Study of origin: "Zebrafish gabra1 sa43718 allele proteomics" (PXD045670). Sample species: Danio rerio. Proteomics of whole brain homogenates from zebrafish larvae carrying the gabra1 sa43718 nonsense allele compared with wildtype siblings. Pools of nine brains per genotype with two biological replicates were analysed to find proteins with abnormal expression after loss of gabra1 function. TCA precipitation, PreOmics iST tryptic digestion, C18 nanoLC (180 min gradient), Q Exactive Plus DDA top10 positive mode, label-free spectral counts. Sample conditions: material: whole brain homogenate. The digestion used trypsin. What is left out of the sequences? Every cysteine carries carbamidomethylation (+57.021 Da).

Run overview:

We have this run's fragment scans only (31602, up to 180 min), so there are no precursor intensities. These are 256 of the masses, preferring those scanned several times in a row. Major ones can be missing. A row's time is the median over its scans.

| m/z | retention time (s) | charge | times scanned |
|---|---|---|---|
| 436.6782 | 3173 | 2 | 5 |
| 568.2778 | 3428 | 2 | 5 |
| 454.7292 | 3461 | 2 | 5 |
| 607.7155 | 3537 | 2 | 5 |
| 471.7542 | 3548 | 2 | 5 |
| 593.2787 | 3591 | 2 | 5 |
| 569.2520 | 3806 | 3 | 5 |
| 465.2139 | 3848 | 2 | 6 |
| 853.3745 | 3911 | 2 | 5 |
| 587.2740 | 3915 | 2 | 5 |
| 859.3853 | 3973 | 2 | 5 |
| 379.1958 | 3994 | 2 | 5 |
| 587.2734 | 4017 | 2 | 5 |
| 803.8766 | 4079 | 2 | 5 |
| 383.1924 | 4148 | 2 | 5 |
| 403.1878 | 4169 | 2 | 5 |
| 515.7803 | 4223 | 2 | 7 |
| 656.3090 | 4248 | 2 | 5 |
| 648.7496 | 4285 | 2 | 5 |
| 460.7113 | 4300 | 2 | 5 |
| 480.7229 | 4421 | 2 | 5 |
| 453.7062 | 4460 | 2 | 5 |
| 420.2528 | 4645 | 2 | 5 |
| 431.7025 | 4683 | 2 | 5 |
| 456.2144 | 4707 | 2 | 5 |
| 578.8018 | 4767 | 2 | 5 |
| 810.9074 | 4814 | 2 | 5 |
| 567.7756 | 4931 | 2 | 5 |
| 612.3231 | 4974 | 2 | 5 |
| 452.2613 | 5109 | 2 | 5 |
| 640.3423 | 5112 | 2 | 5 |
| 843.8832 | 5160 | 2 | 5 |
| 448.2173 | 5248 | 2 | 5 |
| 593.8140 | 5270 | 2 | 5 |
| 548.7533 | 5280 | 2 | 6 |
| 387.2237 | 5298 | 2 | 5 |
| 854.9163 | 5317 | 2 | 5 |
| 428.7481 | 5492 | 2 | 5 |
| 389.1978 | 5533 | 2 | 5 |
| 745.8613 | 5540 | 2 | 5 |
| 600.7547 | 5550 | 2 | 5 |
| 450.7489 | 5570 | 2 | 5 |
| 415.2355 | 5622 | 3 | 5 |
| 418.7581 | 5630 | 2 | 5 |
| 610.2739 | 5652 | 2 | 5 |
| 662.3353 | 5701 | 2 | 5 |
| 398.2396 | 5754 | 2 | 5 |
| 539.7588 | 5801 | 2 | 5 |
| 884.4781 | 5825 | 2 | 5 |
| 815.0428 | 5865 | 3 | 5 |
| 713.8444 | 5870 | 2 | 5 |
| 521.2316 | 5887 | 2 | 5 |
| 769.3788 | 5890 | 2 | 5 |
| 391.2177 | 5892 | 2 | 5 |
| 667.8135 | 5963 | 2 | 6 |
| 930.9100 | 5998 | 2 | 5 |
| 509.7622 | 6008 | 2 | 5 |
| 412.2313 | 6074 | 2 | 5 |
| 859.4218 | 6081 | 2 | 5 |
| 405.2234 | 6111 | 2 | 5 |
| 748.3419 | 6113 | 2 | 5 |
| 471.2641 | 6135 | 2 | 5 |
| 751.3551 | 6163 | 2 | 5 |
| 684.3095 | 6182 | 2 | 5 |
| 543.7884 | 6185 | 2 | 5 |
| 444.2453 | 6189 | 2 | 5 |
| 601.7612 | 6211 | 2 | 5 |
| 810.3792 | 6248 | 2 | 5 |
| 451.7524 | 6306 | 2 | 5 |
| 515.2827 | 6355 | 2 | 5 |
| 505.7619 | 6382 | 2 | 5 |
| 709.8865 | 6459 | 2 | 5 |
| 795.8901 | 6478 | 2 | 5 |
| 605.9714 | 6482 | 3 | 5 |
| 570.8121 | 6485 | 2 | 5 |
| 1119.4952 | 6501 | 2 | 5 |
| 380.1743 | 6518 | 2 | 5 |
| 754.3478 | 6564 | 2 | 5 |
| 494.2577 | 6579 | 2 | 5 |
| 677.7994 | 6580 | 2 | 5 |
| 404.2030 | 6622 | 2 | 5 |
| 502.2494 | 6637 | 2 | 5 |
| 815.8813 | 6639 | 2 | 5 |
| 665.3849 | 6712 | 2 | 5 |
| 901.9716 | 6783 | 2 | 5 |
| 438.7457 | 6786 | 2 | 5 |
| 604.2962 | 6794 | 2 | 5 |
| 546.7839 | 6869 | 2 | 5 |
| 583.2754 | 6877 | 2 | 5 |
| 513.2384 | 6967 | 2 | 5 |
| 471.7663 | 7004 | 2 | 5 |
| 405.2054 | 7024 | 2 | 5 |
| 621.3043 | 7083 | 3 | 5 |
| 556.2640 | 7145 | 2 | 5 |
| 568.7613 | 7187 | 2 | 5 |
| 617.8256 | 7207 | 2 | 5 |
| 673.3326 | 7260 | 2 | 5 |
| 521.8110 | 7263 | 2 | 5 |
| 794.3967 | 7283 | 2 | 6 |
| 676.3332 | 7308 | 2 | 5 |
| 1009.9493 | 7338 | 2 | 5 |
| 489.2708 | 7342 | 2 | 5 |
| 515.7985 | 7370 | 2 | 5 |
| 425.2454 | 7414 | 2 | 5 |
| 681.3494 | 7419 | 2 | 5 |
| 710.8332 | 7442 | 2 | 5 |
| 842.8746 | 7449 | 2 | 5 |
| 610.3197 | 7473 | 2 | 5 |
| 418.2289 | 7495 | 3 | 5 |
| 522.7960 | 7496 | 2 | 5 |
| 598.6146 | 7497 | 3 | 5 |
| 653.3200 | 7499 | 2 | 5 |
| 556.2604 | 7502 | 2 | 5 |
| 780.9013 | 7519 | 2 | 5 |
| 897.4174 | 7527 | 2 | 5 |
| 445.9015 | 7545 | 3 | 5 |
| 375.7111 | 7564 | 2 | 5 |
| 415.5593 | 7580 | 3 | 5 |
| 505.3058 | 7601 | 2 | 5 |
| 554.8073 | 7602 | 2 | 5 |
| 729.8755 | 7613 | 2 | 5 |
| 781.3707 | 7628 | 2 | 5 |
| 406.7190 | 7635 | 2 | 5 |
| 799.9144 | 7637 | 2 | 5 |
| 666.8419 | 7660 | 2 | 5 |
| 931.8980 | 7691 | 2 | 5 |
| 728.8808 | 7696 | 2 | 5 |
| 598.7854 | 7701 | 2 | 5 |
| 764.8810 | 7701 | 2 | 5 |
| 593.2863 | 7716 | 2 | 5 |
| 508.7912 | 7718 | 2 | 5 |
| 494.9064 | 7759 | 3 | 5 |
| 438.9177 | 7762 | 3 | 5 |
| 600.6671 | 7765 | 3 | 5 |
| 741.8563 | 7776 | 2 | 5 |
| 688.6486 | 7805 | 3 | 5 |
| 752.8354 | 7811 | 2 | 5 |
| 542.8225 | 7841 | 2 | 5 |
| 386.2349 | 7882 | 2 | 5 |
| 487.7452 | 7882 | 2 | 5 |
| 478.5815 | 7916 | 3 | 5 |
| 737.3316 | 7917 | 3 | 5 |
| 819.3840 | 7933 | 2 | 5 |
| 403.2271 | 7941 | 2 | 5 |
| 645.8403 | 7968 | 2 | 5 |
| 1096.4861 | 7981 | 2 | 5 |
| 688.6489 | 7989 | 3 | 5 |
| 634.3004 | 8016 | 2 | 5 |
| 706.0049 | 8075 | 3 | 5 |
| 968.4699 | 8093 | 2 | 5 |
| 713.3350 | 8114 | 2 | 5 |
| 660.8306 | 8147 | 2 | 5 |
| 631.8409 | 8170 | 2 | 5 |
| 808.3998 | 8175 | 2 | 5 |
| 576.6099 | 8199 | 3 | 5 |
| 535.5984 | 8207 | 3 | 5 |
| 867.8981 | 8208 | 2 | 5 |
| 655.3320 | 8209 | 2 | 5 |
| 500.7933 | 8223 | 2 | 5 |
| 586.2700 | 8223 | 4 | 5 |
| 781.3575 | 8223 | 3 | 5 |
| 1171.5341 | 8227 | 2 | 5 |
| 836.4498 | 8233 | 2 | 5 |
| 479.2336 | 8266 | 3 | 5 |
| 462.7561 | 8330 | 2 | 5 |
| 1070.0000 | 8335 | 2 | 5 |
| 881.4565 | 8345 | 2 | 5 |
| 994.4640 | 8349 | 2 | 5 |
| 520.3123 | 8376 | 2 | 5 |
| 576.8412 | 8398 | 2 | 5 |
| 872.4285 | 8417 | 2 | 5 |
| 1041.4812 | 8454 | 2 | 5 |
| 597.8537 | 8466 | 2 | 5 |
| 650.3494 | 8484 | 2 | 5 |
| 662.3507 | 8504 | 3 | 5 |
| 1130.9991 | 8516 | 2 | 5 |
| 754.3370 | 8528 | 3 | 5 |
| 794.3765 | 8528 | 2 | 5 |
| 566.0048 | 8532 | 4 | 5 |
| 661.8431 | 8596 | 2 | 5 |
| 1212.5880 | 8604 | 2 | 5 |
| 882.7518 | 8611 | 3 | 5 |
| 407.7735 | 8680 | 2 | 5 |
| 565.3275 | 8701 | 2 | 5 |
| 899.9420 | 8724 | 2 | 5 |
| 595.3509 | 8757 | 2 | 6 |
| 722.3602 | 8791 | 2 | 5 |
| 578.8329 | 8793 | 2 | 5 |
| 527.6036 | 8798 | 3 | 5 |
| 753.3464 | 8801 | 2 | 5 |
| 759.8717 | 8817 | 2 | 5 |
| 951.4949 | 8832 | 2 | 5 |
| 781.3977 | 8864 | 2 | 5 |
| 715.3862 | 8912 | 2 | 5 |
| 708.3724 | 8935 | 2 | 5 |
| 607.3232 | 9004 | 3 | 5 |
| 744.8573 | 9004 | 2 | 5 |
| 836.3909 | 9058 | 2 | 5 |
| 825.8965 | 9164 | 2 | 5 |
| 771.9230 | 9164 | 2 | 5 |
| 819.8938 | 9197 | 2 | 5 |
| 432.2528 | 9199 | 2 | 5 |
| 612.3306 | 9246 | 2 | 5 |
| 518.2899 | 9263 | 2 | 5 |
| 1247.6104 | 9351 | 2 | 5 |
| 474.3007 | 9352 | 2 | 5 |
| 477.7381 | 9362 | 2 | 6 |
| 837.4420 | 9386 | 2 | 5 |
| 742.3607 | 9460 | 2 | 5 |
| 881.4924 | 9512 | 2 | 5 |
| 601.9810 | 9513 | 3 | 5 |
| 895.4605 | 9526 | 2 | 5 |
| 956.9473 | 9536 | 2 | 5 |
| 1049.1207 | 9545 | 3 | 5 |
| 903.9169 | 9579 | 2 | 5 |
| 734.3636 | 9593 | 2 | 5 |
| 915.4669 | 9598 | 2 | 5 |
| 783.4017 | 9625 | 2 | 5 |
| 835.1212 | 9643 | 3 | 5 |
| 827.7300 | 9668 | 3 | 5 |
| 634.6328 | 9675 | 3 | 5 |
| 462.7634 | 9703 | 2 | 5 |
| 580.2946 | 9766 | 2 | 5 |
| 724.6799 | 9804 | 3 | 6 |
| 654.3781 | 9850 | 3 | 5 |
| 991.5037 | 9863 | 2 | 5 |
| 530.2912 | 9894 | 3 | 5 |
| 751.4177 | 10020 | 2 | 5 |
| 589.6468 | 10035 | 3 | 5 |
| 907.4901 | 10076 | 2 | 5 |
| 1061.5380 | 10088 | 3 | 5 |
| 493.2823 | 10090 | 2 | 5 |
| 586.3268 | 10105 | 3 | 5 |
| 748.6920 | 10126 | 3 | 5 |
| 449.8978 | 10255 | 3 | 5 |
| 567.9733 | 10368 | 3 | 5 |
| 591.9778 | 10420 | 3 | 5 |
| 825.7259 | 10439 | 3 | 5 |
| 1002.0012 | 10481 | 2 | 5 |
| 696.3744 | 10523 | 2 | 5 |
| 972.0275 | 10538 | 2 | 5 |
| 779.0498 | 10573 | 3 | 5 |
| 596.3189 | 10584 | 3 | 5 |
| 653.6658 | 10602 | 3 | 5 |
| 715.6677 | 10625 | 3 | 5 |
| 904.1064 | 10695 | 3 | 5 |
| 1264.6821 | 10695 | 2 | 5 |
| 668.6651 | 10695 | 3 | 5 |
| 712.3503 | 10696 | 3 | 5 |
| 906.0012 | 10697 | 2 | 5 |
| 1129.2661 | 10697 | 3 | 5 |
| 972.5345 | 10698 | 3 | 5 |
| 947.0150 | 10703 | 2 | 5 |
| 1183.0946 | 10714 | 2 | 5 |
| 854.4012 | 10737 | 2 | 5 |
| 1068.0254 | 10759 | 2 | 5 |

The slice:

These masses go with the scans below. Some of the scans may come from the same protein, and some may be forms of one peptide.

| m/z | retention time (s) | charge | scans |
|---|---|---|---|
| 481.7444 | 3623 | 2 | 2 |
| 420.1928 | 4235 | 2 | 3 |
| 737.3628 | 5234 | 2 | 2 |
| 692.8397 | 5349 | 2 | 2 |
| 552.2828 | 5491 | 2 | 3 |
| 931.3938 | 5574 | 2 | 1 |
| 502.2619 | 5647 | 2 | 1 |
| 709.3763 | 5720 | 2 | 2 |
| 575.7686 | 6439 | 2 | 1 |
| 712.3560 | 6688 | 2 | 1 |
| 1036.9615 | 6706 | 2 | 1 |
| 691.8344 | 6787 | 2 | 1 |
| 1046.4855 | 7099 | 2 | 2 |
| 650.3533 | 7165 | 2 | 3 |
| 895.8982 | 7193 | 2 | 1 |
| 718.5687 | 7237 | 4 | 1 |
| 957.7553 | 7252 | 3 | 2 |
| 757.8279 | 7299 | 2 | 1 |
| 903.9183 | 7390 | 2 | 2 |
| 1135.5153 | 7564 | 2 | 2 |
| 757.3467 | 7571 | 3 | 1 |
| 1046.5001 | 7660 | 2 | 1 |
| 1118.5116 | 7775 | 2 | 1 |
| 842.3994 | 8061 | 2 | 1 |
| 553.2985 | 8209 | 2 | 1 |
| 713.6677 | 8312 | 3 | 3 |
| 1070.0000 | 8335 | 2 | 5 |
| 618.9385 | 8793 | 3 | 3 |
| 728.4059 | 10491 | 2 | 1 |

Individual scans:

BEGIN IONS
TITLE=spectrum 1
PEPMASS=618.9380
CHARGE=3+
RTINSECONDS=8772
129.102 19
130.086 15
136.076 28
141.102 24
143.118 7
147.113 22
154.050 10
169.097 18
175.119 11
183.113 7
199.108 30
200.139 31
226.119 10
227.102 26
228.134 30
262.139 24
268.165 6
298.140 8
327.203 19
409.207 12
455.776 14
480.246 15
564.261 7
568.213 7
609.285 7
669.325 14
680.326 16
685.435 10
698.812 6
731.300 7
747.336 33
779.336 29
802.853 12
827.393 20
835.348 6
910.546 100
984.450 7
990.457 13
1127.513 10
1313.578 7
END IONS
Hits: {"APEPM[+15.9949]GEHYFAEAFDK": "99%"}
Assigned peaks: 147.11 y1 +K | 262.14 y2 +D | 409.21 y3 +F | 480.25 y4 +A | 609.29 y5 +E | 680.33 y6 +A | 827.39 y7 +F | 990.46 y8 +Y | 1127.51 y9 +H | 564.26 y9^2+ | 1313.58 y11 +GE | 779.34 y13^2+ +PM[+15.9949] | 169.10 b2 +AP | 298.14 b3 +E | 129.10 y1-H2O | 130.09 y1-NH3 | 747.34 y13-CH4SO^2+ | 835.35 y14-NH3^2+ | 141.10 a2 | 199.11 PE-CO internal | 227.10 PE internal | 136.08 imm(Y)

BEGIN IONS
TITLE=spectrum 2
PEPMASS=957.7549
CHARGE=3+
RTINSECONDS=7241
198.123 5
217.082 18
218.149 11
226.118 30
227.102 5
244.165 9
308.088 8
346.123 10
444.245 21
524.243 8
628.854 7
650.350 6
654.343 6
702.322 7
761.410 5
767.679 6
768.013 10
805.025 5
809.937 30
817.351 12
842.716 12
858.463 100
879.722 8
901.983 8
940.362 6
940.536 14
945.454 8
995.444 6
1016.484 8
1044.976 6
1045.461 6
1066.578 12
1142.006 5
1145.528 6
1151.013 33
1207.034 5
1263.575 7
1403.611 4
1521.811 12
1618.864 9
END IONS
Hits: {"TDEPQPDVKEEAEEEEAKDEEPEAK": "99%"}
Assigned peaks: 218.15 y2 +AK | 444.25 y4 +PE | 702.32 y6 +EE | 817.35 y7 +D | 945.45 y8 +K | 1016.48 y9 +A | 1145.53 y10 +E | 1403.61 y12 +EE | 995.44 y17^2+ | 1044.98 y18^2+ +V | 1151.01 y20^2+ +PD | 1263.58 y22^2+ +PQ | 842.72 y22^3+ | 217.08 b2 +TD | 346.12 b3 +E | 1142.01 y20-H2O^2+

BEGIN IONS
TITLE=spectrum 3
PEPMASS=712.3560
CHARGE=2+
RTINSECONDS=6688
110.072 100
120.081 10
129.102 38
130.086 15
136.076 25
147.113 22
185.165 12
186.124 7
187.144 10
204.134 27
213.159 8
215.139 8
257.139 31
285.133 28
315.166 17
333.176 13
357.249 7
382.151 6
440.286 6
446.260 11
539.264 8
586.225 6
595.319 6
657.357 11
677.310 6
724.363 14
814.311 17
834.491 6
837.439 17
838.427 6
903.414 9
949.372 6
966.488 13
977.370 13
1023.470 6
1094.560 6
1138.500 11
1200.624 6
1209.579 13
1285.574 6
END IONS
Hits: {"LTDQELEEYRK": "99%"}
Assigned peaks: 147.11 y1 +K | 595.32 y4 +EYR | 724.36 y5 +E | 837.44 y6 +L | 966.49 y7 +E | 1209.58 y9 +DQ | 215.14 b2 +LT | 129.10 y1-H2O | 130.09 y1-NH3 | 539.26 y8-NH3^2+ | 187.14 a2 | 136.08 imm(Y)
Probably co-isolated: HFDADGNGYIEGK, 2+, precursor 711.82. Ions: 204.13 y2 | 285.13 b2 | 333.18 y3 | 446.26 y4 | 586.23 b5 | 814.31 b8 | 977.37 b9 | 1023.47 y10 | 1138.50 y11 | 1285.57 y12

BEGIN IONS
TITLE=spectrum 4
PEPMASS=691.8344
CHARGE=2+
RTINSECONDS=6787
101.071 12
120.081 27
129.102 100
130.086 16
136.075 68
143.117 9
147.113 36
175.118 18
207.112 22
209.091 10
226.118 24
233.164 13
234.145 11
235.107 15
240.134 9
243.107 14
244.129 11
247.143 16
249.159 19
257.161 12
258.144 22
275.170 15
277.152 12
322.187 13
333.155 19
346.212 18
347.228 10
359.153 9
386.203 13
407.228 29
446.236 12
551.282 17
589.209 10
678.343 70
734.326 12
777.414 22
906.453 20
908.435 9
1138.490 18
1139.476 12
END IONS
Hits: {"YANQEVPSSPYK": "99%"}
Assigned peaks: 147.11 y1 +K | 407.23 y3 +PY | 678.34 y6 +PSS | 777.41 y7 +V | 906.45 y8 +E | 235.11 b2 +YA | 129.10 y1-H2O | 130.09 y1-NH3 | 207.11 a2 | 101.07 imm(Q) | 136.08 imm(Y)
Probably co-isolated: DKDDDEIFEQK, 2+, precursor 691.31. Ions: 244.13 b2 | 275.17 y2 | 359.15 b3 | 551.28 y4 | 589.21 b5 | 908.44 y7 | 1138.49 y9

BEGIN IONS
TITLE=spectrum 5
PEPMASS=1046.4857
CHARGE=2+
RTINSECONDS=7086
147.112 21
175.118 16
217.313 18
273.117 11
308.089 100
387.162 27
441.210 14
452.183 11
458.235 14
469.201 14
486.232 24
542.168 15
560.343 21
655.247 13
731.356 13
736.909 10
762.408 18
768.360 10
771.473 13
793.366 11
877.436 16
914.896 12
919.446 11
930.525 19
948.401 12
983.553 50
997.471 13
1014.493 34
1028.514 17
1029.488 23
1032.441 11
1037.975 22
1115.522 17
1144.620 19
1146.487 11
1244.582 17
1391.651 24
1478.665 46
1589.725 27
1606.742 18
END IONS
Hits: {"SGQNVQSFETHDSDINSVK": "99%"}
Assigned peaks: 147.11 y1 +K | 560.34 y5 | 762.41 y7 +SD | 877.44 y8 +D | 1014.49 y9 +H | 1115.52 y10 +T | 1244.58 y11 +E | 1391.65 y12 +F | 1478.67 y13 +S | 1606.74 y14 +Q | 273.12 b3 +SGQ | 387.16 b4 +N | 486.23 b5 +V | 997.47 y9-NH3 | 1589.73 y14-NH3 | 469.20 b5-NH3 | 914.90 b17-H2O^2+ | 458.24 a5 | 1037.98 parent-NH3^2+

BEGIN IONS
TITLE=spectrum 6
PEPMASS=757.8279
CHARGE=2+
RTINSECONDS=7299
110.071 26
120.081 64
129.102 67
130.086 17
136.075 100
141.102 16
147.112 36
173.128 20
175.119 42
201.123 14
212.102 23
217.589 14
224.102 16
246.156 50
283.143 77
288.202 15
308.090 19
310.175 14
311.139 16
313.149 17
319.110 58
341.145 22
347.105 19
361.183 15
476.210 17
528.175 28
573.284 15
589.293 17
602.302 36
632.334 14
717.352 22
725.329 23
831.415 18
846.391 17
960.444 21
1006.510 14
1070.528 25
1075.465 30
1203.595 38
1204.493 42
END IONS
Hits: {"FYEDNEQIDDAR": "90%"}
Assigned peaks: 175.12 y1 +R | 246.16 y2 +A | 361.18 y3 +D | 476.21 y4 +D | 589.29 y5 +I | 717.35 y6 +Q | 846.39 y7 +E | 960.44 y8 +N | 1075.47 y9 +D | 311.14 b2 +FY | 283.14 a2 | 120.08 imm(F) | 136.08 imm(Y)

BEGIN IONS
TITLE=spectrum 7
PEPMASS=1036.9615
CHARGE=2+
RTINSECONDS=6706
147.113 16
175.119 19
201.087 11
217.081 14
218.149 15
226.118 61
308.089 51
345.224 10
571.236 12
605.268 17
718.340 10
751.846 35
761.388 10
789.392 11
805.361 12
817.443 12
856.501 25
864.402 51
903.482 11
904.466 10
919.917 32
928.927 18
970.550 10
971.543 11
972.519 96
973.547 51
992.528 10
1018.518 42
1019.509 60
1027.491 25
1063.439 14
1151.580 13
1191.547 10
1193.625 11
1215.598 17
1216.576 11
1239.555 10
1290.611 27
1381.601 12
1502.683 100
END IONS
Compared with scan 2, the neutral mass is about 798.33 Da lighter. The peaks in common include that scan's b2 and y2. Moved by the same mass, divided by the ion's charge: that scan's y12 to 605.27 (y5 here), y20^2+ to 751.85 (y13^2+ here), y22^2+ to 864.40 (y15^2+ here).
Hits: {"TDEPQPDVKEEAEEEEAK": "99%"}
Assigned peaks: 147.11 y1 +K | 218.15 y2 +A | 605.27 y5 +EEE | 805.36 y7 +AE | 1063.44 y9 +EE | 1191.55 y10 +K | 1290.61 y11 +V | 1502.68 y13 +PD | 751.85 y13^2+ | 864.40 y15^2+ +PQ | 928.93 y16^2+ +E | 217.08 b2 +TD | 571.24 b5 +EPQ | 919.92 y16-H2O^2+

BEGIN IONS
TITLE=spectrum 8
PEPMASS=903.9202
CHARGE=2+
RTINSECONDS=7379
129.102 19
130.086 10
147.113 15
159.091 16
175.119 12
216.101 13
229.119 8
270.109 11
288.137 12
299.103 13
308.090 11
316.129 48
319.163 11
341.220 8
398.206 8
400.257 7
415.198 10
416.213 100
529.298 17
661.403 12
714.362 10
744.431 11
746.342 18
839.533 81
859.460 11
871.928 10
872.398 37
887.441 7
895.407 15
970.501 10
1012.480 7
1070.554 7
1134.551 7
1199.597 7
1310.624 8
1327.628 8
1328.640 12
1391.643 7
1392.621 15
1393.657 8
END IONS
Hits: {"WEVEEM[+15.9949]QDSKLPGDK": "90%"}
Assigned peaks: 147.11 y1 +K | 319.16 y3 +GD | 416.21 y4 +P | 529.30 y5 +L | 744.43 y7 +SK | 859.46 y8 +D | 1134.55 y10 +M[+15.9949]Q | 1392.62 y12 +EE | 746.34 y13^2+ +V | 316.13 b2 +WE | 415.20 b3 +V | 129.10 y1-H2O | 130.09 y1-NH3 | 398.21 y4-H2O | 970.50 y9-NH3 | 1070.55 y10-CH4SO | 1199.60 y11-CH4SO | 1328.64 y12-CH4SO | 288.14 a2 | 895.41 parent-NH3^2+ | 229.12 EV internal | 270.11 PGD internal | 159.09 imm(W)

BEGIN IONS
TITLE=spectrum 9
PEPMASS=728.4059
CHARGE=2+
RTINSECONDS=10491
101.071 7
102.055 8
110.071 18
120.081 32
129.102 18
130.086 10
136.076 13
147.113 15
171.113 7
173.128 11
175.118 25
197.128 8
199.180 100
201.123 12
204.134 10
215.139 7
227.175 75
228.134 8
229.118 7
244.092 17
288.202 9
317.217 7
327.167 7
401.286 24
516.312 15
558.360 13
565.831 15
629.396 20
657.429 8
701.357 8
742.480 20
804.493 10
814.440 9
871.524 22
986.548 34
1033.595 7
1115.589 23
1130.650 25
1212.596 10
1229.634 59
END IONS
Hits: {"IINEDELLDLIR": "99%"}
Assigned peaks: 175.12 y1 +R | 288.20 y2 +I | 401.29 y3 +L | 516.31 y4 +D | 629.40 y5 +L | 742.48 y6 +L | 871.52 y7 +E | 986.55 y8 +D | 1115.59 y9 +E | 1229.63 y10 +N | 227.18 b2 +II | 1212.60 y10-NH3 | 199.18 a2 | 201.12 LD-CO internal | 228.13 IN internal | 229.12 LD internal | 244.09 NE internal | 102.06 imm(E)
Probably co-isolated: LLVPTQFVGAIIGK, 2+, precursor 728.45. Ions: 147.11 y1 | 204.13 y2 | 317.22 y3 | 558.36 y6 | 657.43 y7 | 804.49 y8 | 1033.60 y10 | 1130.65 y11

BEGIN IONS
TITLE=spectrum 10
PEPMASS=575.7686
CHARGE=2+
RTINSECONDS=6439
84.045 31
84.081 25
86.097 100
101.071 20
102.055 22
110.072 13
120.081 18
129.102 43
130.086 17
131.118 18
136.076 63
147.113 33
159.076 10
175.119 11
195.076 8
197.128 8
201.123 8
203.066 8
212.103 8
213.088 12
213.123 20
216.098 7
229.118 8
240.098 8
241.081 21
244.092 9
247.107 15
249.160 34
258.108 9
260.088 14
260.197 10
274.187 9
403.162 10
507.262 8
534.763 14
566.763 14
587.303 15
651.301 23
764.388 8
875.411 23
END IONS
Hits: {"QEEIDEM[+15.9949]LK": "70%", "QEELDEM[+15.9949]LK": "25%"}
Mass alone cannot separate the I and L versions.
Assigned peaks, taking the likeliest candidate: 147.11 y1 +K | 260.20 y2 +L | 651.30 y5 +DEM[+15.9949] | 764.39 y6 +I | 258.11 b2 +QE | 129.10 y1-H2O | 130.09 y1-NH3 | 587.30 y5-CH4SO | 875.41 y7-H2O | 240.10 b2-H2O | 241.08 b2-NH3 | 101.07 a1 | 566.76 parent-H2O^2+ | 84.05 imm(E-H2O) | 84.08 imm(K-NH3) | 86.10 imm(L/I) | 102.06 imm(E)

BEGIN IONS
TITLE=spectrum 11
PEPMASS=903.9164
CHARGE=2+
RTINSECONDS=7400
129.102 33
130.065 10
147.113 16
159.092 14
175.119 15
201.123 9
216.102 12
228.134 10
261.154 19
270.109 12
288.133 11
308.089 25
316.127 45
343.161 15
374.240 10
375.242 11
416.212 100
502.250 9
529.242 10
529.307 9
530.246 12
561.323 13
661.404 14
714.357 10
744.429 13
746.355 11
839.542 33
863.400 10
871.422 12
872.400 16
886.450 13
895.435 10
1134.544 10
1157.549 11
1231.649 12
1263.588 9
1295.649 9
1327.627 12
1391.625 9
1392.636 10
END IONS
Same precursor as scan 8 and at about the same time. The peaks in common include that scan's b2, y1, y4, y5, y7, y10, y12 and y13^2+.
Hits: {"WEVEEM[+15.9949]QDSKLPGDK": "99%"}
Assigned peaks: 147.11 y1 +K | 416.21 y4 +PGD | 529.31 y5 +L | 744.43 y7 +SK | 1134.54 y10 +M[+15.9949]QD | 1263.59 y11 +E | 1392.64 y12 +E | 746.36 y13^2+ +V | 316.13 b2 +WE | 1391.63 b11 | 129.10 y1-H2O | 714.36 y13-CH4SO^2+ | 288.13 a2 | 270.11 PGD internal | 159.09 imm(W)

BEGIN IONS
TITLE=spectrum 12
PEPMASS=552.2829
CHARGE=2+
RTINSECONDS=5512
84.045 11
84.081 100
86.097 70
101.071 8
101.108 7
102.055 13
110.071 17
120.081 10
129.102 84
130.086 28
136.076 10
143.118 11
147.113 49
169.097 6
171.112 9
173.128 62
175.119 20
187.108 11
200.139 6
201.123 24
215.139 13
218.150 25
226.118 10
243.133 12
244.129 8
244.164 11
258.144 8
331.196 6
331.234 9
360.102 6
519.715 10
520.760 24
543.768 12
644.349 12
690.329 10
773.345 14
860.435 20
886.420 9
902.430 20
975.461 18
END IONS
Hits: {"KDGIDEDIAK": "99%"}
Assigned peaks: 147.11 y1 +K | 218.15 y2 +A | 331.23 y3 +I | 690.33 y6 +DED | 860.44 y8 +GI | 975.46 y9 +D | 244.13 b2 +KD | 886.42 b8 | 129.10 y1-H2O | 130.09 y1-NH3 | 200.14 y2-H2O | 201.12 y2-NH3 | 226.12 b2-H2O | 101.11 a1 | 543.77 parent-NH3^2+ | 360.10 DED internal | 84.05 imm(E-H2O) | 84.08 imm(K-NH3) | 86.10 imm(L/I) | 102.06 imm(E)

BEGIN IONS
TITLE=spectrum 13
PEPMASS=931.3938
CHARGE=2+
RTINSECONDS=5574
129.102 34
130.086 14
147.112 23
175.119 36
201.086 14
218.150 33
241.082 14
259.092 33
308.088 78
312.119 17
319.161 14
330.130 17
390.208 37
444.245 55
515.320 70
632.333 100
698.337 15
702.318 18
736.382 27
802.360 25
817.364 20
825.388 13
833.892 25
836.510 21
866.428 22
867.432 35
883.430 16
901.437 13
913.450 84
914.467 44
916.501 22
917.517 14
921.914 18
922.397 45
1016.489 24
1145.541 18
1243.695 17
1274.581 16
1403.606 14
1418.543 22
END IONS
Relative to scan 2, this peptide measures about 1009.47 Da lighter. The peaks in common include that scan's y2, y4, y6, y7, y9, y10 and y12.
Hits: {"EEAEEEEAKDEEPEAK": "99%"}
Assigned peaks: 147.11 y1 +K | 218.15 y2 +A | 444.25 y4 +PE | 702.32 y6 +EE | 817.36 y7 +D | 1016.49 y9 +AK | 1145.54 y10 +E | 1274.58 y11 +E | 1403.61 y12 +E | 802.36 y14^2+ +AE | 259.09 b2 +EE | 330.13 b3 +A | 1418.54 b12 | 129.10 y1-H2O | 130.09 y1-NH3 | 241.08 b2-H2O | 312.12 b3-H2O | 922.40 parent-H2O^2+

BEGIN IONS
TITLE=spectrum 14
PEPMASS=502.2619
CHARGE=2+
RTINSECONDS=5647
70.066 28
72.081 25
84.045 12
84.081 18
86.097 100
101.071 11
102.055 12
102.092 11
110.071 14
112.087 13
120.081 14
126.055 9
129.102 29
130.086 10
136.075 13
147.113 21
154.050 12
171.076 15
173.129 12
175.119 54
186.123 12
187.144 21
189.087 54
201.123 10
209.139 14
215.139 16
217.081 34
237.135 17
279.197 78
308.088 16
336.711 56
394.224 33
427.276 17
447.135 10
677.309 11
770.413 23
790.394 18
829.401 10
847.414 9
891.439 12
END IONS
Hits: {"SEDDILRR": "99%"}
Assigned peaks: 175.12 y1 +R | 279.20 y4^2+ +ILR | 336.71 y5^2+ +D | 394.22 y6^2+ +D | 217.08 b2 +SE | 447.14 b4 +DD | 829.40 b7 +ILR | 427.28 y3-NH3 | 770.41 y6-NH3 | 189.09 a2 | 84.05 imm(E-H2O) | 86.10 imm(L/I) | 102.06 imm(E) | 112.09 imm(R-NH3)

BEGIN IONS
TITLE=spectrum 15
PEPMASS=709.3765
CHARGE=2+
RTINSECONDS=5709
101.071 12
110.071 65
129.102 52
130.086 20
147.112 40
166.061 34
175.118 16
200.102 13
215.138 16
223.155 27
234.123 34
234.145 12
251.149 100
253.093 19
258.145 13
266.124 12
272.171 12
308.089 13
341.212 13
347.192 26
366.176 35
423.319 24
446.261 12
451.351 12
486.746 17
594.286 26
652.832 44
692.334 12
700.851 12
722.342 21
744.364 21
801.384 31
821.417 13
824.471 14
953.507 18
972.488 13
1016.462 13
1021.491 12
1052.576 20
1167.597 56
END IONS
Hits: {"LHDVELHQVAEK": "99%"}
Assigned peaks: 147.11 y1 +K | 347.19 y3 +AE | 446.26 y4 +V | 953.51 y8 | 1052.58 y9 +V | 1167.60 y10 +D | 652.83 y11^2+ +H | 251.15 b2 +LH | 366.18 b3 +D | 594.29 b5 +VE | 972.49 b8 +LHQ | 486.75 b8^2+ | 129.10 y1-H2O | 130.09 y1-NH3 | 258.15 y2-H2O | 223.16 a2 | 253.09 HD internal | 266.12 HQ internal | 101.07 imm(Q) | 110.07 imm(H)

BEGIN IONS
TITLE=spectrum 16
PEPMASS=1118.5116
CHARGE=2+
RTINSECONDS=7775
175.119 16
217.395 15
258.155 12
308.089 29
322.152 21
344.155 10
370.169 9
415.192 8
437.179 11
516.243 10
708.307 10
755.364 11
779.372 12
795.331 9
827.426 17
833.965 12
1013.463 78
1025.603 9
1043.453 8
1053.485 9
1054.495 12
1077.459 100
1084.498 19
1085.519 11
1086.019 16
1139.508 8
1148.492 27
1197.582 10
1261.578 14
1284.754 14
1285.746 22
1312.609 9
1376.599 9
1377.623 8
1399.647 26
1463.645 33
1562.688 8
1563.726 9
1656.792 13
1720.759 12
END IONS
Hits: {"ATGNATGTVSDLAPGQSGVDDM[+15.9949]R": "99%"}
Assigned peaks: 175.12 y1 +R | 322.15 y2 +M[+15.9949] | 437.18 y3 +D | 708.31 y6 +GVD | 795.33 y7 +S | 1077.46 y10 +PGQ | 1148.49 y11 +A | 1261.58 y12 +L | 1376.60 y13 +D | 1463.65 y14 +S | 1562.69 y15 +V | 1720.76 y17 +GT | 344.16 b4 | 415.19 b5 +A | 516.24 b6 +T | 258.16 y2-CH4SO | 1013.46 y10-CH4SO | 1084.50 y11-CH4SO | 1197.58 y12-CH4SO | 1312.61 y13-CH4SO | 1399.65 y14-CH4SO | 755.36 b9-H2O | 370.17 PGQS internal

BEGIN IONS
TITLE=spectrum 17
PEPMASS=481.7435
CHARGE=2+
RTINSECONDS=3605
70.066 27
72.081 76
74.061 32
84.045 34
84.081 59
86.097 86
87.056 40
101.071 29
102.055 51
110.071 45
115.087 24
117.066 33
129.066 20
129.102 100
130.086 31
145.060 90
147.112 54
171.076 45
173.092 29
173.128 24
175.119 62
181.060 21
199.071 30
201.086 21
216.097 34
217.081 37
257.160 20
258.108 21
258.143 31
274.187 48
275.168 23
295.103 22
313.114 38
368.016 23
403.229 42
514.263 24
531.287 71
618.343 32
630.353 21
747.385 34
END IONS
Hits: {"SGAEETIQK": "99%"}
Assigned peaks: 147.11 y1 +K | 275.17 y2 +Q | 618.34 y5 +ETI | 747.39 y6 +E | 145.06 b2 +SG | 216.10 b3 +A | 129.10 y1-H2O | 130.09 y1-NH3 | 257.16 y2-H2O | 258.14 y2-NH3 | 117.07 a2 | 258.11 GAE internal | 74.06 imm(T) | 84.05 imm(E-H2O) | 84.08 imm(K-NH3) | 86.10 imm(L/I) | 101.07 imm(Q) | 102.06 imm(E)

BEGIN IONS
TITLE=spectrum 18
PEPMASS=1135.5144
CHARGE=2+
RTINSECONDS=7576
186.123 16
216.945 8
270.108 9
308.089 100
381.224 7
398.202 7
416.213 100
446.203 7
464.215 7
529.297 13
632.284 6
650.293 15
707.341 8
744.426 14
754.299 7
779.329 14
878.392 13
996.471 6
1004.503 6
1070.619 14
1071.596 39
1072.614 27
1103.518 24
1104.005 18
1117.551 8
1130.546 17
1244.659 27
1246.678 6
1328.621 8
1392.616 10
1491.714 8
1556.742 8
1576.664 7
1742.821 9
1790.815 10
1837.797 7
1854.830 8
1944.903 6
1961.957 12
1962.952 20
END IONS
Relative to scan 8, this peptide measures about 463.19 Da heavier. Recurring here: scan 8's y4, y5, y7 and y12. Moved by the same mass: that scan's b2 to 779.33 (b6 here), b3 to 878.39 (b7 here).
Hits: {"YDGKWEVEEM[+15.9949]QDSKLPGDK": "90%"}
Assigned peaks: 416.21 y4 | 529.30 y5 +L | 744.43 y7 +SK | 1392.62 y12 | 1491.71 y13 +V | 996.47 y17^2+ | 464.22 b4 | 650.29 b5 +W | 779.33 b6 +E | 878.39 b7 +V | 1854.83 b15 | 398.20 y4-H2O | 1556.74 y14-CH4SO | 1742.82 y15-CH4SO | 446.20 b4-H2O | 632.28 b5-H2O | 1790.82 b15-CH4SO | 1837.80 b15-NH3 | 1944.90 b17-CH4SO | 1103.52 parent-CH4SO^2+ | 270.11 PGD internal

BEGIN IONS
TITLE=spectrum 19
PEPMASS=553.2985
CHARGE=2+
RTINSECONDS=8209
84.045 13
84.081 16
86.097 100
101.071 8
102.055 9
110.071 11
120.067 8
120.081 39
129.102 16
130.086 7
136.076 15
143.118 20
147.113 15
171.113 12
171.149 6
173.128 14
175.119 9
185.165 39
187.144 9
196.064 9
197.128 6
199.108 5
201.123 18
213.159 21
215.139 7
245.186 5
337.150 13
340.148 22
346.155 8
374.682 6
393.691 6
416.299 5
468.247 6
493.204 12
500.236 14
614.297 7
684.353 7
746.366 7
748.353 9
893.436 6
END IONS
Hits: {"VLFAGQDIDK": "90%"}
Assigned peaks: 147.11 y1 +K | 746.37 y7 | 893.44 y8 +F | 213.16 b2 +VL | 129.10 y1-H2O | 130.09 y1-NH3 | 185.17 a2 | 84.05 imm(Q-NH3) | 84.08 imm(K-NH3) | 86.10 imm(L/I) | 101.07 imm(Q) | 120.08 imm(F)

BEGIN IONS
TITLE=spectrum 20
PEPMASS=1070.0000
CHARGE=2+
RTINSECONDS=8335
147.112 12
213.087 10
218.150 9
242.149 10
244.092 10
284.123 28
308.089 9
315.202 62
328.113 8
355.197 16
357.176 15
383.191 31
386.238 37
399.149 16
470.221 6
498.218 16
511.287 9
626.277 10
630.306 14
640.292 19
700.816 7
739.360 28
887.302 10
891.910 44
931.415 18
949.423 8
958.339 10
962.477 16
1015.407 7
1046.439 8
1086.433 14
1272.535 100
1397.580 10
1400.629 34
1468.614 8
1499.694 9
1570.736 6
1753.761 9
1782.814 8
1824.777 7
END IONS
Hits: {"IQDPDAVKPEDWDEDAPAK": "99%"}
Assigned peaks: 147.11 y1 +K | 218.15 y2 +A | 315.20 y3 +P | 386.24 y4 +A | 630.31 y6 +ED | 931.42 y8 +WD | 1046.44 y9 +D | 1272.54 y11 +PE | 1400.63 y12 +K | 700.82 y12^2+ | 1499.69 y13 +V | 1570.74 y14 +A | 1782.81 y16 +PD | 891.91 y16^2+ | 949.42 y17^2+ +D | 242.15 b2 +IQ | 357.18 b3 +D | 640.29 b6 +PDA | 739.36 b7 +V | 1753.76 b15 | 1824.78 b16 +A | 213.09 DP internal | 244.09 QD internal | 284.12 PDA internal | 328.11 DPD internal | 355.20 KPE internal | 383.19 PDAV internal | 399.15 DPDA internal | 470.22 KPED internal | 511.29 PDAVK internal

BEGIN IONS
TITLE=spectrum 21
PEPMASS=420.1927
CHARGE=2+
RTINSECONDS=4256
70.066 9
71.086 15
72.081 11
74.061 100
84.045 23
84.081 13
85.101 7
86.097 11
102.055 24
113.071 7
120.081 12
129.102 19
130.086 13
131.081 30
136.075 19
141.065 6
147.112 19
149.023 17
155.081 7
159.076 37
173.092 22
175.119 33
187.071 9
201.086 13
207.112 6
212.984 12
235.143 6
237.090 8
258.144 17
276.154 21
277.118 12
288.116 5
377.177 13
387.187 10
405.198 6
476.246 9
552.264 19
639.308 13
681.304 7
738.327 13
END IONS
Hits: {"TGEFEEK": "99%"}
Assigned peaks: 147.11 y1 +K | 276.15 y2 +E | 405.20 y3 +E | 552.26 y4 +F | 681.30 y5 +E | 738.33 y6 +G | 159.08 b2 +TG | 288.12 b3 +E | 129.10 y1-H2O | 130.09 y1-NH3 | 258.14 y2-H2O | 387.19 y3-H2O | 141.07 b2-H2O | 74.06 a1 | 131.08 a2 | 187.07 GE internal | 277.12 EF internal | 84.05 imm(E-H2O) | 84.08 imm(K-NH3) | 102.06 imm(E) | 120.08 imm(F)

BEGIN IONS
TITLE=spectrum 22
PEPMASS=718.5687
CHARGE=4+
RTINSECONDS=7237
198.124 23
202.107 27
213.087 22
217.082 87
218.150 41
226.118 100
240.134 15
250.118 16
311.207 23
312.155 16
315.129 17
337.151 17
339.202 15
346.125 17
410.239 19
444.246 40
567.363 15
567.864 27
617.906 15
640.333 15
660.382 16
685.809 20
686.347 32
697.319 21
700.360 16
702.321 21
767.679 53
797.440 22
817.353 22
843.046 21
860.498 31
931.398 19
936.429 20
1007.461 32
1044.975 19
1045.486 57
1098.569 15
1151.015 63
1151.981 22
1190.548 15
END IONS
Same neutral mass as scan 2, in a different charge state and at about the same time. Shared peaks include scan 2's b2, b3, y2, y4, y7, y18^2+ and y20^2+.
Hits: {"TDEPQPDVKEEAEEEEAKDEEPEAK": "90%"}
Assigned peaks: 218.15 y2 +AK | 444.25 y4 +PE | 817.35 y7 +DEE | 931.40 y16^2+ | 1044.98 y18^2+ +VK | 1151.02 y20^2+ +PD | 767.68 y20^3+ | 217.08 b2 +TD | 346.13 b3 +E | 312.16 PDV internal

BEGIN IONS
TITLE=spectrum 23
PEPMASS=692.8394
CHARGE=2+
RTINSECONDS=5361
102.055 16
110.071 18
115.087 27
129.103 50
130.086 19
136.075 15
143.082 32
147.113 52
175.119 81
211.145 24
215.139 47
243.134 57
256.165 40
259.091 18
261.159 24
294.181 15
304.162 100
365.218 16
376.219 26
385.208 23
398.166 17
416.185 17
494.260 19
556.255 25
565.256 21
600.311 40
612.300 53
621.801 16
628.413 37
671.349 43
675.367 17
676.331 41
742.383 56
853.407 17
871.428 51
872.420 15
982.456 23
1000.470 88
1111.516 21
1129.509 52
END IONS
Hits: {"AALEEEAASHTQK": "99%"}
Assigned peaks: 147.11 y1 +K | 376.22 y3 +TQ | 600.31 y5 +SH | 671.35 y6 +A | 742.38 y7 +A | 871.43 y8 +E | 1000.47 y9 +E | 1129.51 y10 +E | 565.26 y10^2+ | 621.80 y11^2+ +L | 143.08 b2 +AA | 256.17 b3 +L | 385.21 b4 +E | 129.10 y1-H2O | 130.09 y1-NH3 | 982.46 y9-H2O | 556.26 y10-H2O^2+ | 115.09 a2 | 215.14 LE-CO internal | 243.13 LE internal | 259.09 EE internal | 102.06 imm(E) | 110.07 imm(H)

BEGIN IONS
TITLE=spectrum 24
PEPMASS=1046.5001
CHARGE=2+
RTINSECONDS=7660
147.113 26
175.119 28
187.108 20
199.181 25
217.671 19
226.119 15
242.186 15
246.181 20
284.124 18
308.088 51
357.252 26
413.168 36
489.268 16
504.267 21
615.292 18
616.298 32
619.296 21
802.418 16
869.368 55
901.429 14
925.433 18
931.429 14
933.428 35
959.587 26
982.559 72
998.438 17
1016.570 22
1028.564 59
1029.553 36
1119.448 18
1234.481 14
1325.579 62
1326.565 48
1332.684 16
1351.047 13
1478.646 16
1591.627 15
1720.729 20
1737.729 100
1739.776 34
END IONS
Hits: {"LLKPGEEPTEYTDDEEVK": "90%"}
Assigned peaks: 147.11 y1 +K | 246.18 y2 +V | 504.27 y4 +EE | 619.30 y5 +D | 998.44 y8 +YTD | 1325.58 y11 +PTE | 1737.73 y15 | 869.37 y15^2+ | 933.43 y16^2+ +K | 1720.73 y15-NH3 | 199.18 a2 | 284.12 PGE internal | 413.17 PGEE internal

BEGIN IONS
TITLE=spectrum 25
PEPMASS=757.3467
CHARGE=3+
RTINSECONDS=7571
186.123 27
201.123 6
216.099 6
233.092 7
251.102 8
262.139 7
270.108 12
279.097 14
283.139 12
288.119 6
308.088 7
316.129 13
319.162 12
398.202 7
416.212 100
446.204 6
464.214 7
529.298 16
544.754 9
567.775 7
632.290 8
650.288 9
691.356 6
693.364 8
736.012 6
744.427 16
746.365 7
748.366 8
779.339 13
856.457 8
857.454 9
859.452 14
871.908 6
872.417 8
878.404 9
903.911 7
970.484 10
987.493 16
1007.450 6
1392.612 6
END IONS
Same neutral mass as scan 18, at another charge and at about the same time. Recurring here: scan 18's b4, b5, b6, b7, y4, y5, y7 and y12.
Hits: {"YDGKWEVEEM[+15.9949]QDSKLPGDK": "99%"}
Assigned peaks: 262.14 y2 +DK | 319.16 y3 +G | 416.21 y4 +P | 529.30 y5 +L | 744.43 y7 +SK | 859.45 y8 +D | 987.49 y9 +Q | 567.78 y10^2+ +M[+15.9949] | 632.29 y11^2+ +E | 1392.61 y12 +E | 746.37 y13^2+ +V | 903.91 y15^2+ +WE | 279.10 b2 +YD | 464.21 b4 +GK | 650.29 b5 +W | 779.34 b6 +E | 878.40 b7 +V | 1007.45 b8 +E | 398.20 y4-H2O | 970.48 y9-NH3 | 446.20 b4-H2O | 251.10 a2 | 736.01 parent-CH4SO^3+ | 186.12 GK internal | 270.11 PGD internal | 316.13 WE internal

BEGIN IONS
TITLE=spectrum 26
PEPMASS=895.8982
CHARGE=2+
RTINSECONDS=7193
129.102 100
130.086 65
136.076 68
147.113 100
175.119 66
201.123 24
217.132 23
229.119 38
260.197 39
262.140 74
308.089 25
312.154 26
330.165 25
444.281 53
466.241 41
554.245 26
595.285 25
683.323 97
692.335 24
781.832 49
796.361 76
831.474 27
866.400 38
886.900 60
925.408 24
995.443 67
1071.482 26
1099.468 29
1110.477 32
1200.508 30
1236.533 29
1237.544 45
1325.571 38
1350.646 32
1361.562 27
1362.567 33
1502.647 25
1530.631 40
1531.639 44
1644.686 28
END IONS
Hits: {"YFDRVDESSPEYQR": "90%"}
Assigned peaks: 175.12 y1 +R | 466.24 y3 +YQ | 595.29 y4 +E | 692.34 y5 +P | 866.40 y7 +SS | 995.44 y8 +E | 1110.48 y9 +D | 683.32 y11^2+ +RV | 796.36 b6 | 925.41 b7 +E | 1099.47 b9 +SS | 1325.57 b11 +PE | 1071.48 a9 | 886.90 parent-H2O^2+ | 136.08 imm(Y)

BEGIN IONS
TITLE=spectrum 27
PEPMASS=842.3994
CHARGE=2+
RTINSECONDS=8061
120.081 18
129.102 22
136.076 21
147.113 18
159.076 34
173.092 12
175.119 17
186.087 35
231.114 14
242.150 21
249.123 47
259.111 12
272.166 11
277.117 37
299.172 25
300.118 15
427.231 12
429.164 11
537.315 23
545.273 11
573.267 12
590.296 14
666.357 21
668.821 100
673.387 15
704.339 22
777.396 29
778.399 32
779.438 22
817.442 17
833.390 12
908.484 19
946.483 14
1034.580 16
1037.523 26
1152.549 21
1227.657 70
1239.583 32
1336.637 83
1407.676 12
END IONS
Hits: {"EFAPSDEELEAYRK": "99%"}
Assigned peaks: 147.11 y1 +K | 537.32 y4 +AYR | 666.36 y5 +E | 779.44 y6 +L | 908.48 y7 +E | 1037.52 y8 +E | 1152.55 y9 +D | 1239.58 y10 +S | 1336.64 y11 +P | 668.82 y11^2+ | 1407.68 y12 +A | 704.34 y12^2+ | 277.12 b2 +EF | 129.10 y1-H2O | 259.11 b2-H2O | 249.12 a2 | 833.39 parent-H2O^2+ | 300.12 PSD internal | 429.16 PSDE internal | 120.08 imm(F) | 136.08 imm(Y)

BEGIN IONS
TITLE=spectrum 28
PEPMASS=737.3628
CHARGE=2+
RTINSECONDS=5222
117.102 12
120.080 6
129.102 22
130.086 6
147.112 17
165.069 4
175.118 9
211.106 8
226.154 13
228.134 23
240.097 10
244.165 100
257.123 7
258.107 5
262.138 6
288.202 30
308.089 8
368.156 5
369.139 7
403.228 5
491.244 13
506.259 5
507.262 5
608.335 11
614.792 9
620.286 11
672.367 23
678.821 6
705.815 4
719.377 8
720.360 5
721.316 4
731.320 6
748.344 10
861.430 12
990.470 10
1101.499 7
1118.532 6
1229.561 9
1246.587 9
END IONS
Hits: {"VQQQELQETQDK": "99%"}
Assigned peaks: 147.11 y1 +K | 262.14 y2 +D | 491.24 y4 +TQ | 620.29 y5 +E | 748.34 y6 +Q | 861.43 y7 +L | 990.47 y8 +E | 1118.53 y9 +Q | 1246.59 y10 +Q | 228.13 b2 +VQ | 129.10 y1-H2O | 130.09 y1-NH3 | 731.32 y6-NH3 | 1101.50 y9-NH3 | 1229.56 y10-NH3 | 614.79 y10-H2O^2+ | 678.82 y11-H2O^2+ | 211.11 b2-NH3

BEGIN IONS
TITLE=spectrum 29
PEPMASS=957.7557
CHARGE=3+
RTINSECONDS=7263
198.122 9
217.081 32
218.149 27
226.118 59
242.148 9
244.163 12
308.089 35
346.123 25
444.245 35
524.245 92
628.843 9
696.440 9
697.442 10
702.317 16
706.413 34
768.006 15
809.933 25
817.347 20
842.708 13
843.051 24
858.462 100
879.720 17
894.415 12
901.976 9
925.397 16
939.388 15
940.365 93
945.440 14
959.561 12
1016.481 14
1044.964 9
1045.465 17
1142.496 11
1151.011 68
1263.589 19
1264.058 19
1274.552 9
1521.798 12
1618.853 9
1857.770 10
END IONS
The same neutral mass as scan 22, at another charge and at about the same time. Recurring here: that scan's b2, b3, y2, y4, y7, y18^2+ and y20^2+.
Hits: {"TDEPQPDVKEEAEEEEAKDEEPEAK": "90%"}
Assigned peaks: 218.15 y2 +AK | 444.25 y4 +PE | 702.32 y6 +EE | 817.35 y7 +D | 945.44 y8 +K | 1016.48 y9 +A | 1274.55 y11 +EE | 1044.96 y18^2+ | 1151.01 y20^2+ +PD | 1263.59 y22^2+ +PQ | 842.71 y22^3+ | 217.08 b2 +TD | 346.12 b3 +E | 1142.50 y20-NH3^2+ | 1045.47 y18^2+ isotope

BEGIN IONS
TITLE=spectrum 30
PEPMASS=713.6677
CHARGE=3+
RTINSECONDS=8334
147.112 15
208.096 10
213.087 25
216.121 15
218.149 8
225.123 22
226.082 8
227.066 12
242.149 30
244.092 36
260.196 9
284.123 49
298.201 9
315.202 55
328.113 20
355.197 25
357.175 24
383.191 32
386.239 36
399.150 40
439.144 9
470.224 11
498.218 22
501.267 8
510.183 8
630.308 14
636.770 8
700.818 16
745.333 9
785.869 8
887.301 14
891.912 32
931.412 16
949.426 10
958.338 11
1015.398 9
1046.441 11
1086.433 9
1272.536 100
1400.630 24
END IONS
Same neutral mass as scan 20, at another charge and at about the same time. Shared peaks include that scan's y6, y8, y9, y11, y12, y12^2+, y16^2+ and y17^2+.
Hits: {"IQDPDAVKPEDWDEDAPAK": "99%"}
Assigned peaks: 147.11 y1 +K | 218.15 y2 +A | 315.20 y3 +P | 386.24 y4 +A | 501.27 y5 +D | 630.31 y6 +E | 745.33 y7 +D | 931.41 y8 +W | 1046.44 y9 +D | 1272.54 y11 +PE | 636.77 y11^2+ | 1400.63 y12 +K | 700.82 y12^2+ | 785.87 y14^2+ +AV | 891.91 y16^2+ +PD | 949.43 y17^2+ +D | 242.15 b2 +IQ | 357.18 b3 +D | 225.12 b2-NH3 | 213.09 DP internal | 244.09 QD internal | 284.12 PDA internal | 328.11 DPD internal | 355.20 KPE internal | 383.19 PDAV internal | 399.15 DPDA internal | 470.22 KPED internal

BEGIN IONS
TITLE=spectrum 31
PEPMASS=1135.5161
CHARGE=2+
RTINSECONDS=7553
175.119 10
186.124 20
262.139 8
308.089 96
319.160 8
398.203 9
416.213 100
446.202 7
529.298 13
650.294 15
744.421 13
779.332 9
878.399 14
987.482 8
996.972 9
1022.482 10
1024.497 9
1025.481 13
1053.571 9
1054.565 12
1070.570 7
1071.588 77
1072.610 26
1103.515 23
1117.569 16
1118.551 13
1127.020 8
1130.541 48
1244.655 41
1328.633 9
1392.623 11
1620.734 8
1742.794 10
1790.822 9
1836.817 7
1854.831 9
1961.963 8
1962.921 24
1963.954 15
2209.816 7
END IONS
The same neutral mass as scan 25, in a different charge state and at about the same time. The peaks in common include scan 25's b6, b7, y2, y3, y4, y5, y7 and y12.
Hits: {"YDGKWEVEEM[+15.9949]QDSKLPGDK": "90%"}
Assigned peaks: 262.14 y2 +DK | 319.16 y3 +G | 416.21 y4 +P | 529.30 y5 +L | 744.42 y7 +SK | 1392.62 y12 | 1620.73 y14 +EV | 650.29 b5 | 779.33 b6 +E | 878.40 b7 +V | 398.20 y4-H2O | 1328.63 y12-CH4SO | 446.20 b4-H2O | 1790.82 b15-CH4SO | 1836.82 b15-H2O | 1103.52 parent-CH4SO^2+

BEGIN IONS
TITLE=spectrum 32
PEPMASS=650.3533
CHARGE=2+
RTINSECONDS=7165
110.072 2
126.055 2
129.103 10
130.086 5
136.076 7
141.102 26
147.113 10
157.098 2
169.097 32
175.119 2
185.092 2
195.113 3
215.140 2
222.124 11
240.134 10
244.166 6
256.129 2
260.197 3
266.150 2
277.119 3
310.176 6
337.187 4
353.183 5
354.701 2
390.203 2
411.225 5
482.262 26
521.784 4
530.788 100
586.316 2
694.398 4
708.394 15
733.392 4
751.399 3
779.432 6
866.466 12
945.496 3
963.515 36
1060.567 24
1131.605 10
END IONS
Hits: {"APAPPSAPTVTYK": "99%"}
Assigned peaks: 147.11 y1 +K | 310.18 y2 +Y | 411.23 y3 +T | 708.39 y6 +PTV | 354.70 y6^2+ | 779.43 y7 +A | 866.47 y8 +S | 963.52 y9 +P | 482.26 y9^2+ | 1060.57 y10 +P | 530.79 y10^2+ | 1131.61 y11 +A | 169.10 b2 +AP | 240.13 b3 +A | 337.19 b4 +P | 129.10 y1-H2O | 130.09 y1-NH3 | 521.78 y10-H2O^2+ | 222.12 b3-H2O | 141.10 a2 | 157.10 PS-CO internal | 185.09 PS internal | 195.11 PP internal | 256.13 PSA internal | 266.15 PAP internal | 353.18 APPS internal | 136.08 imm(Y)

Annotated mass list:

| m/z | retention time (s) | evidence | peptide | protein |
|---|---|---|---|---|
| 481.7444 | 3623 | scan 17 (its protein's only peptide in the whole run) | SGAEETIQK | chchd3a (rests on one peptide) |
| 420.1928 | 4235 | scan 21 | TGEFEEK | canx |
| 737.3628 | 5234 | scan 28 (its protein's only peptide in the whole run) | VQQQELQETQDK | cpeb4b (rests on one peptide) |
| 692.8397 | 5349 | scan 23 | AALEEEAASHTQK | spag7 |
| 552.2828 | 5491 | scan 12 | KDGIDEDIAK | canx |
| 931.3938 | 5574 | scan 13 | EEAEEEEAKDEEPEAK | canx |
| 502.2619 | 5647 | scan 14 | SEDDILRR | canx |
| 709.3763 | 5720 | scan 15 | LHDVELHQVAEK | gnb5b (or a close relative) |
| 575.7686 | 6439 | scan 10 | QEEIDEM[+15.9949]LK (I or L uncertain) | myl2a |
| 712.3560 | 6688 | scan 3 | LTDQELEEYRK | add1 |
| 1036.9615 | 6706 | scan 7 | TDEPQPDVKEEAEEEEAK | canx |
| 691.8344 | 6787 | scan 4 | YANQEVPSSPYK | flnca |
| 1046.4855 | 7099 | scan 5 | SGQNVQSFETHDSDINSVK | gnb5b |
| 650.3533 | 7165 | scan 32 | APAPPSAPTVTYK | canx |
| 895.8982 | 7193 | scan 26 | YFDRVDESSPEYQR | add1 |
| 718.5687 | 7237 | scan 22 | TDEPQPDVKEEAEEEEAKDEEPEAK | canx |
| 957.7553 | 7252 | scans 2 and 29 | TDEPQPDVKEEAEEEEAKDEEPEAK | canx |
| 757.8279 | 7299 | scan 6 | FYEDNEQIDDAR | xab2 |
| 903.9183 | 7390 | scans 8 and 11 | WEVEEM[+15.9949]QDSKLPGDK | canx |
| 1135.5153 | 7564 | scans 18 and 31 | YDGKWEVEEM[+15.9949]QDSKLPGDK | canx |
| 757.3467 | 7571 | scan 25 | YDGKWEVEEM[+15.9949]QDSKLPGDK | canx |
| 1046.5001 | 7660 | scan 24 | LLKPGEEPTEYTDDEEVK | pgrmc1 |
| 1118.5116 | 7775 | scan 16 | ATGNATGTVSDLAPGQSGVDDM[+15.9949]R | xab2 |
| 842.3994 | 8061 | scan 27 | EFAPSDEELEAYRK | spag7 |
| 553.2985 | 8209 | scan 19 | VLFAGQDIDK | flnca |
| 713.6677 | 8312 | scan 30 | IQDPDAVKPEDWDEDAPAK | canx |
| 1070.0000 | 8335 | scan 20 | IQDPDAVKPEDWDEDAPAK | canx |
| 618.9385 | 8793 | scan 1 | APEPM[+15.9949]GEHYFAEAFDK | canx |
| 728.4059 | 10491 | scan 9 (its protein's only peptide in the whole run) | IINEDELLDLIR | rfc1 (rests on one peptide) |

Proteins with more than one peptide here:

- Scans 1, 2, 7, 8, 11, 12, 13, 14, 18, 20, 21, 22, 25, 29, 30, 31 and 32: 11 peptides of Calnexin (canx, F1QKS4). These scans cover residues 57-85, 98-126, 219-225, 301-319, 528-552 and 583-590 of its 600 residues.
- Scans 3 and 26: 2 peptides of Alpha-adducin (add1, A0A8M9PQG8). These scans cover residues 24-37 and 630-640 of its 848 residues.
- Scans 4 and 19: 2 peptides of Filamin-C isoform X1 (flnca, A0AC58IZ27). These scans cover residues 359-368 and 1545-1556 of its 2720 residues.
- Scans 5 and 15: 2 peptides of Guanine nucleotide-binding protein subunit beta-5b (gnb5b, Q6PBY0). These scans cover residues 75-86 and 270-288 of its 395 residues. 1 of the peptides could also come from a close relative.
- Scans 6 and 16: 2 peptides of Pre-mRNA-splicing factor SYF1 (xab2, Q1LY92). These scans cover residues 399-410 and 743-765 of its 851 residues.
- Scans 23 and 27: 2 peptides of Sperm-associated antigen 7 homolog (spag7, Q7SYJ9). These scans cover residues 110-123 and 142-154 of its 230 residues.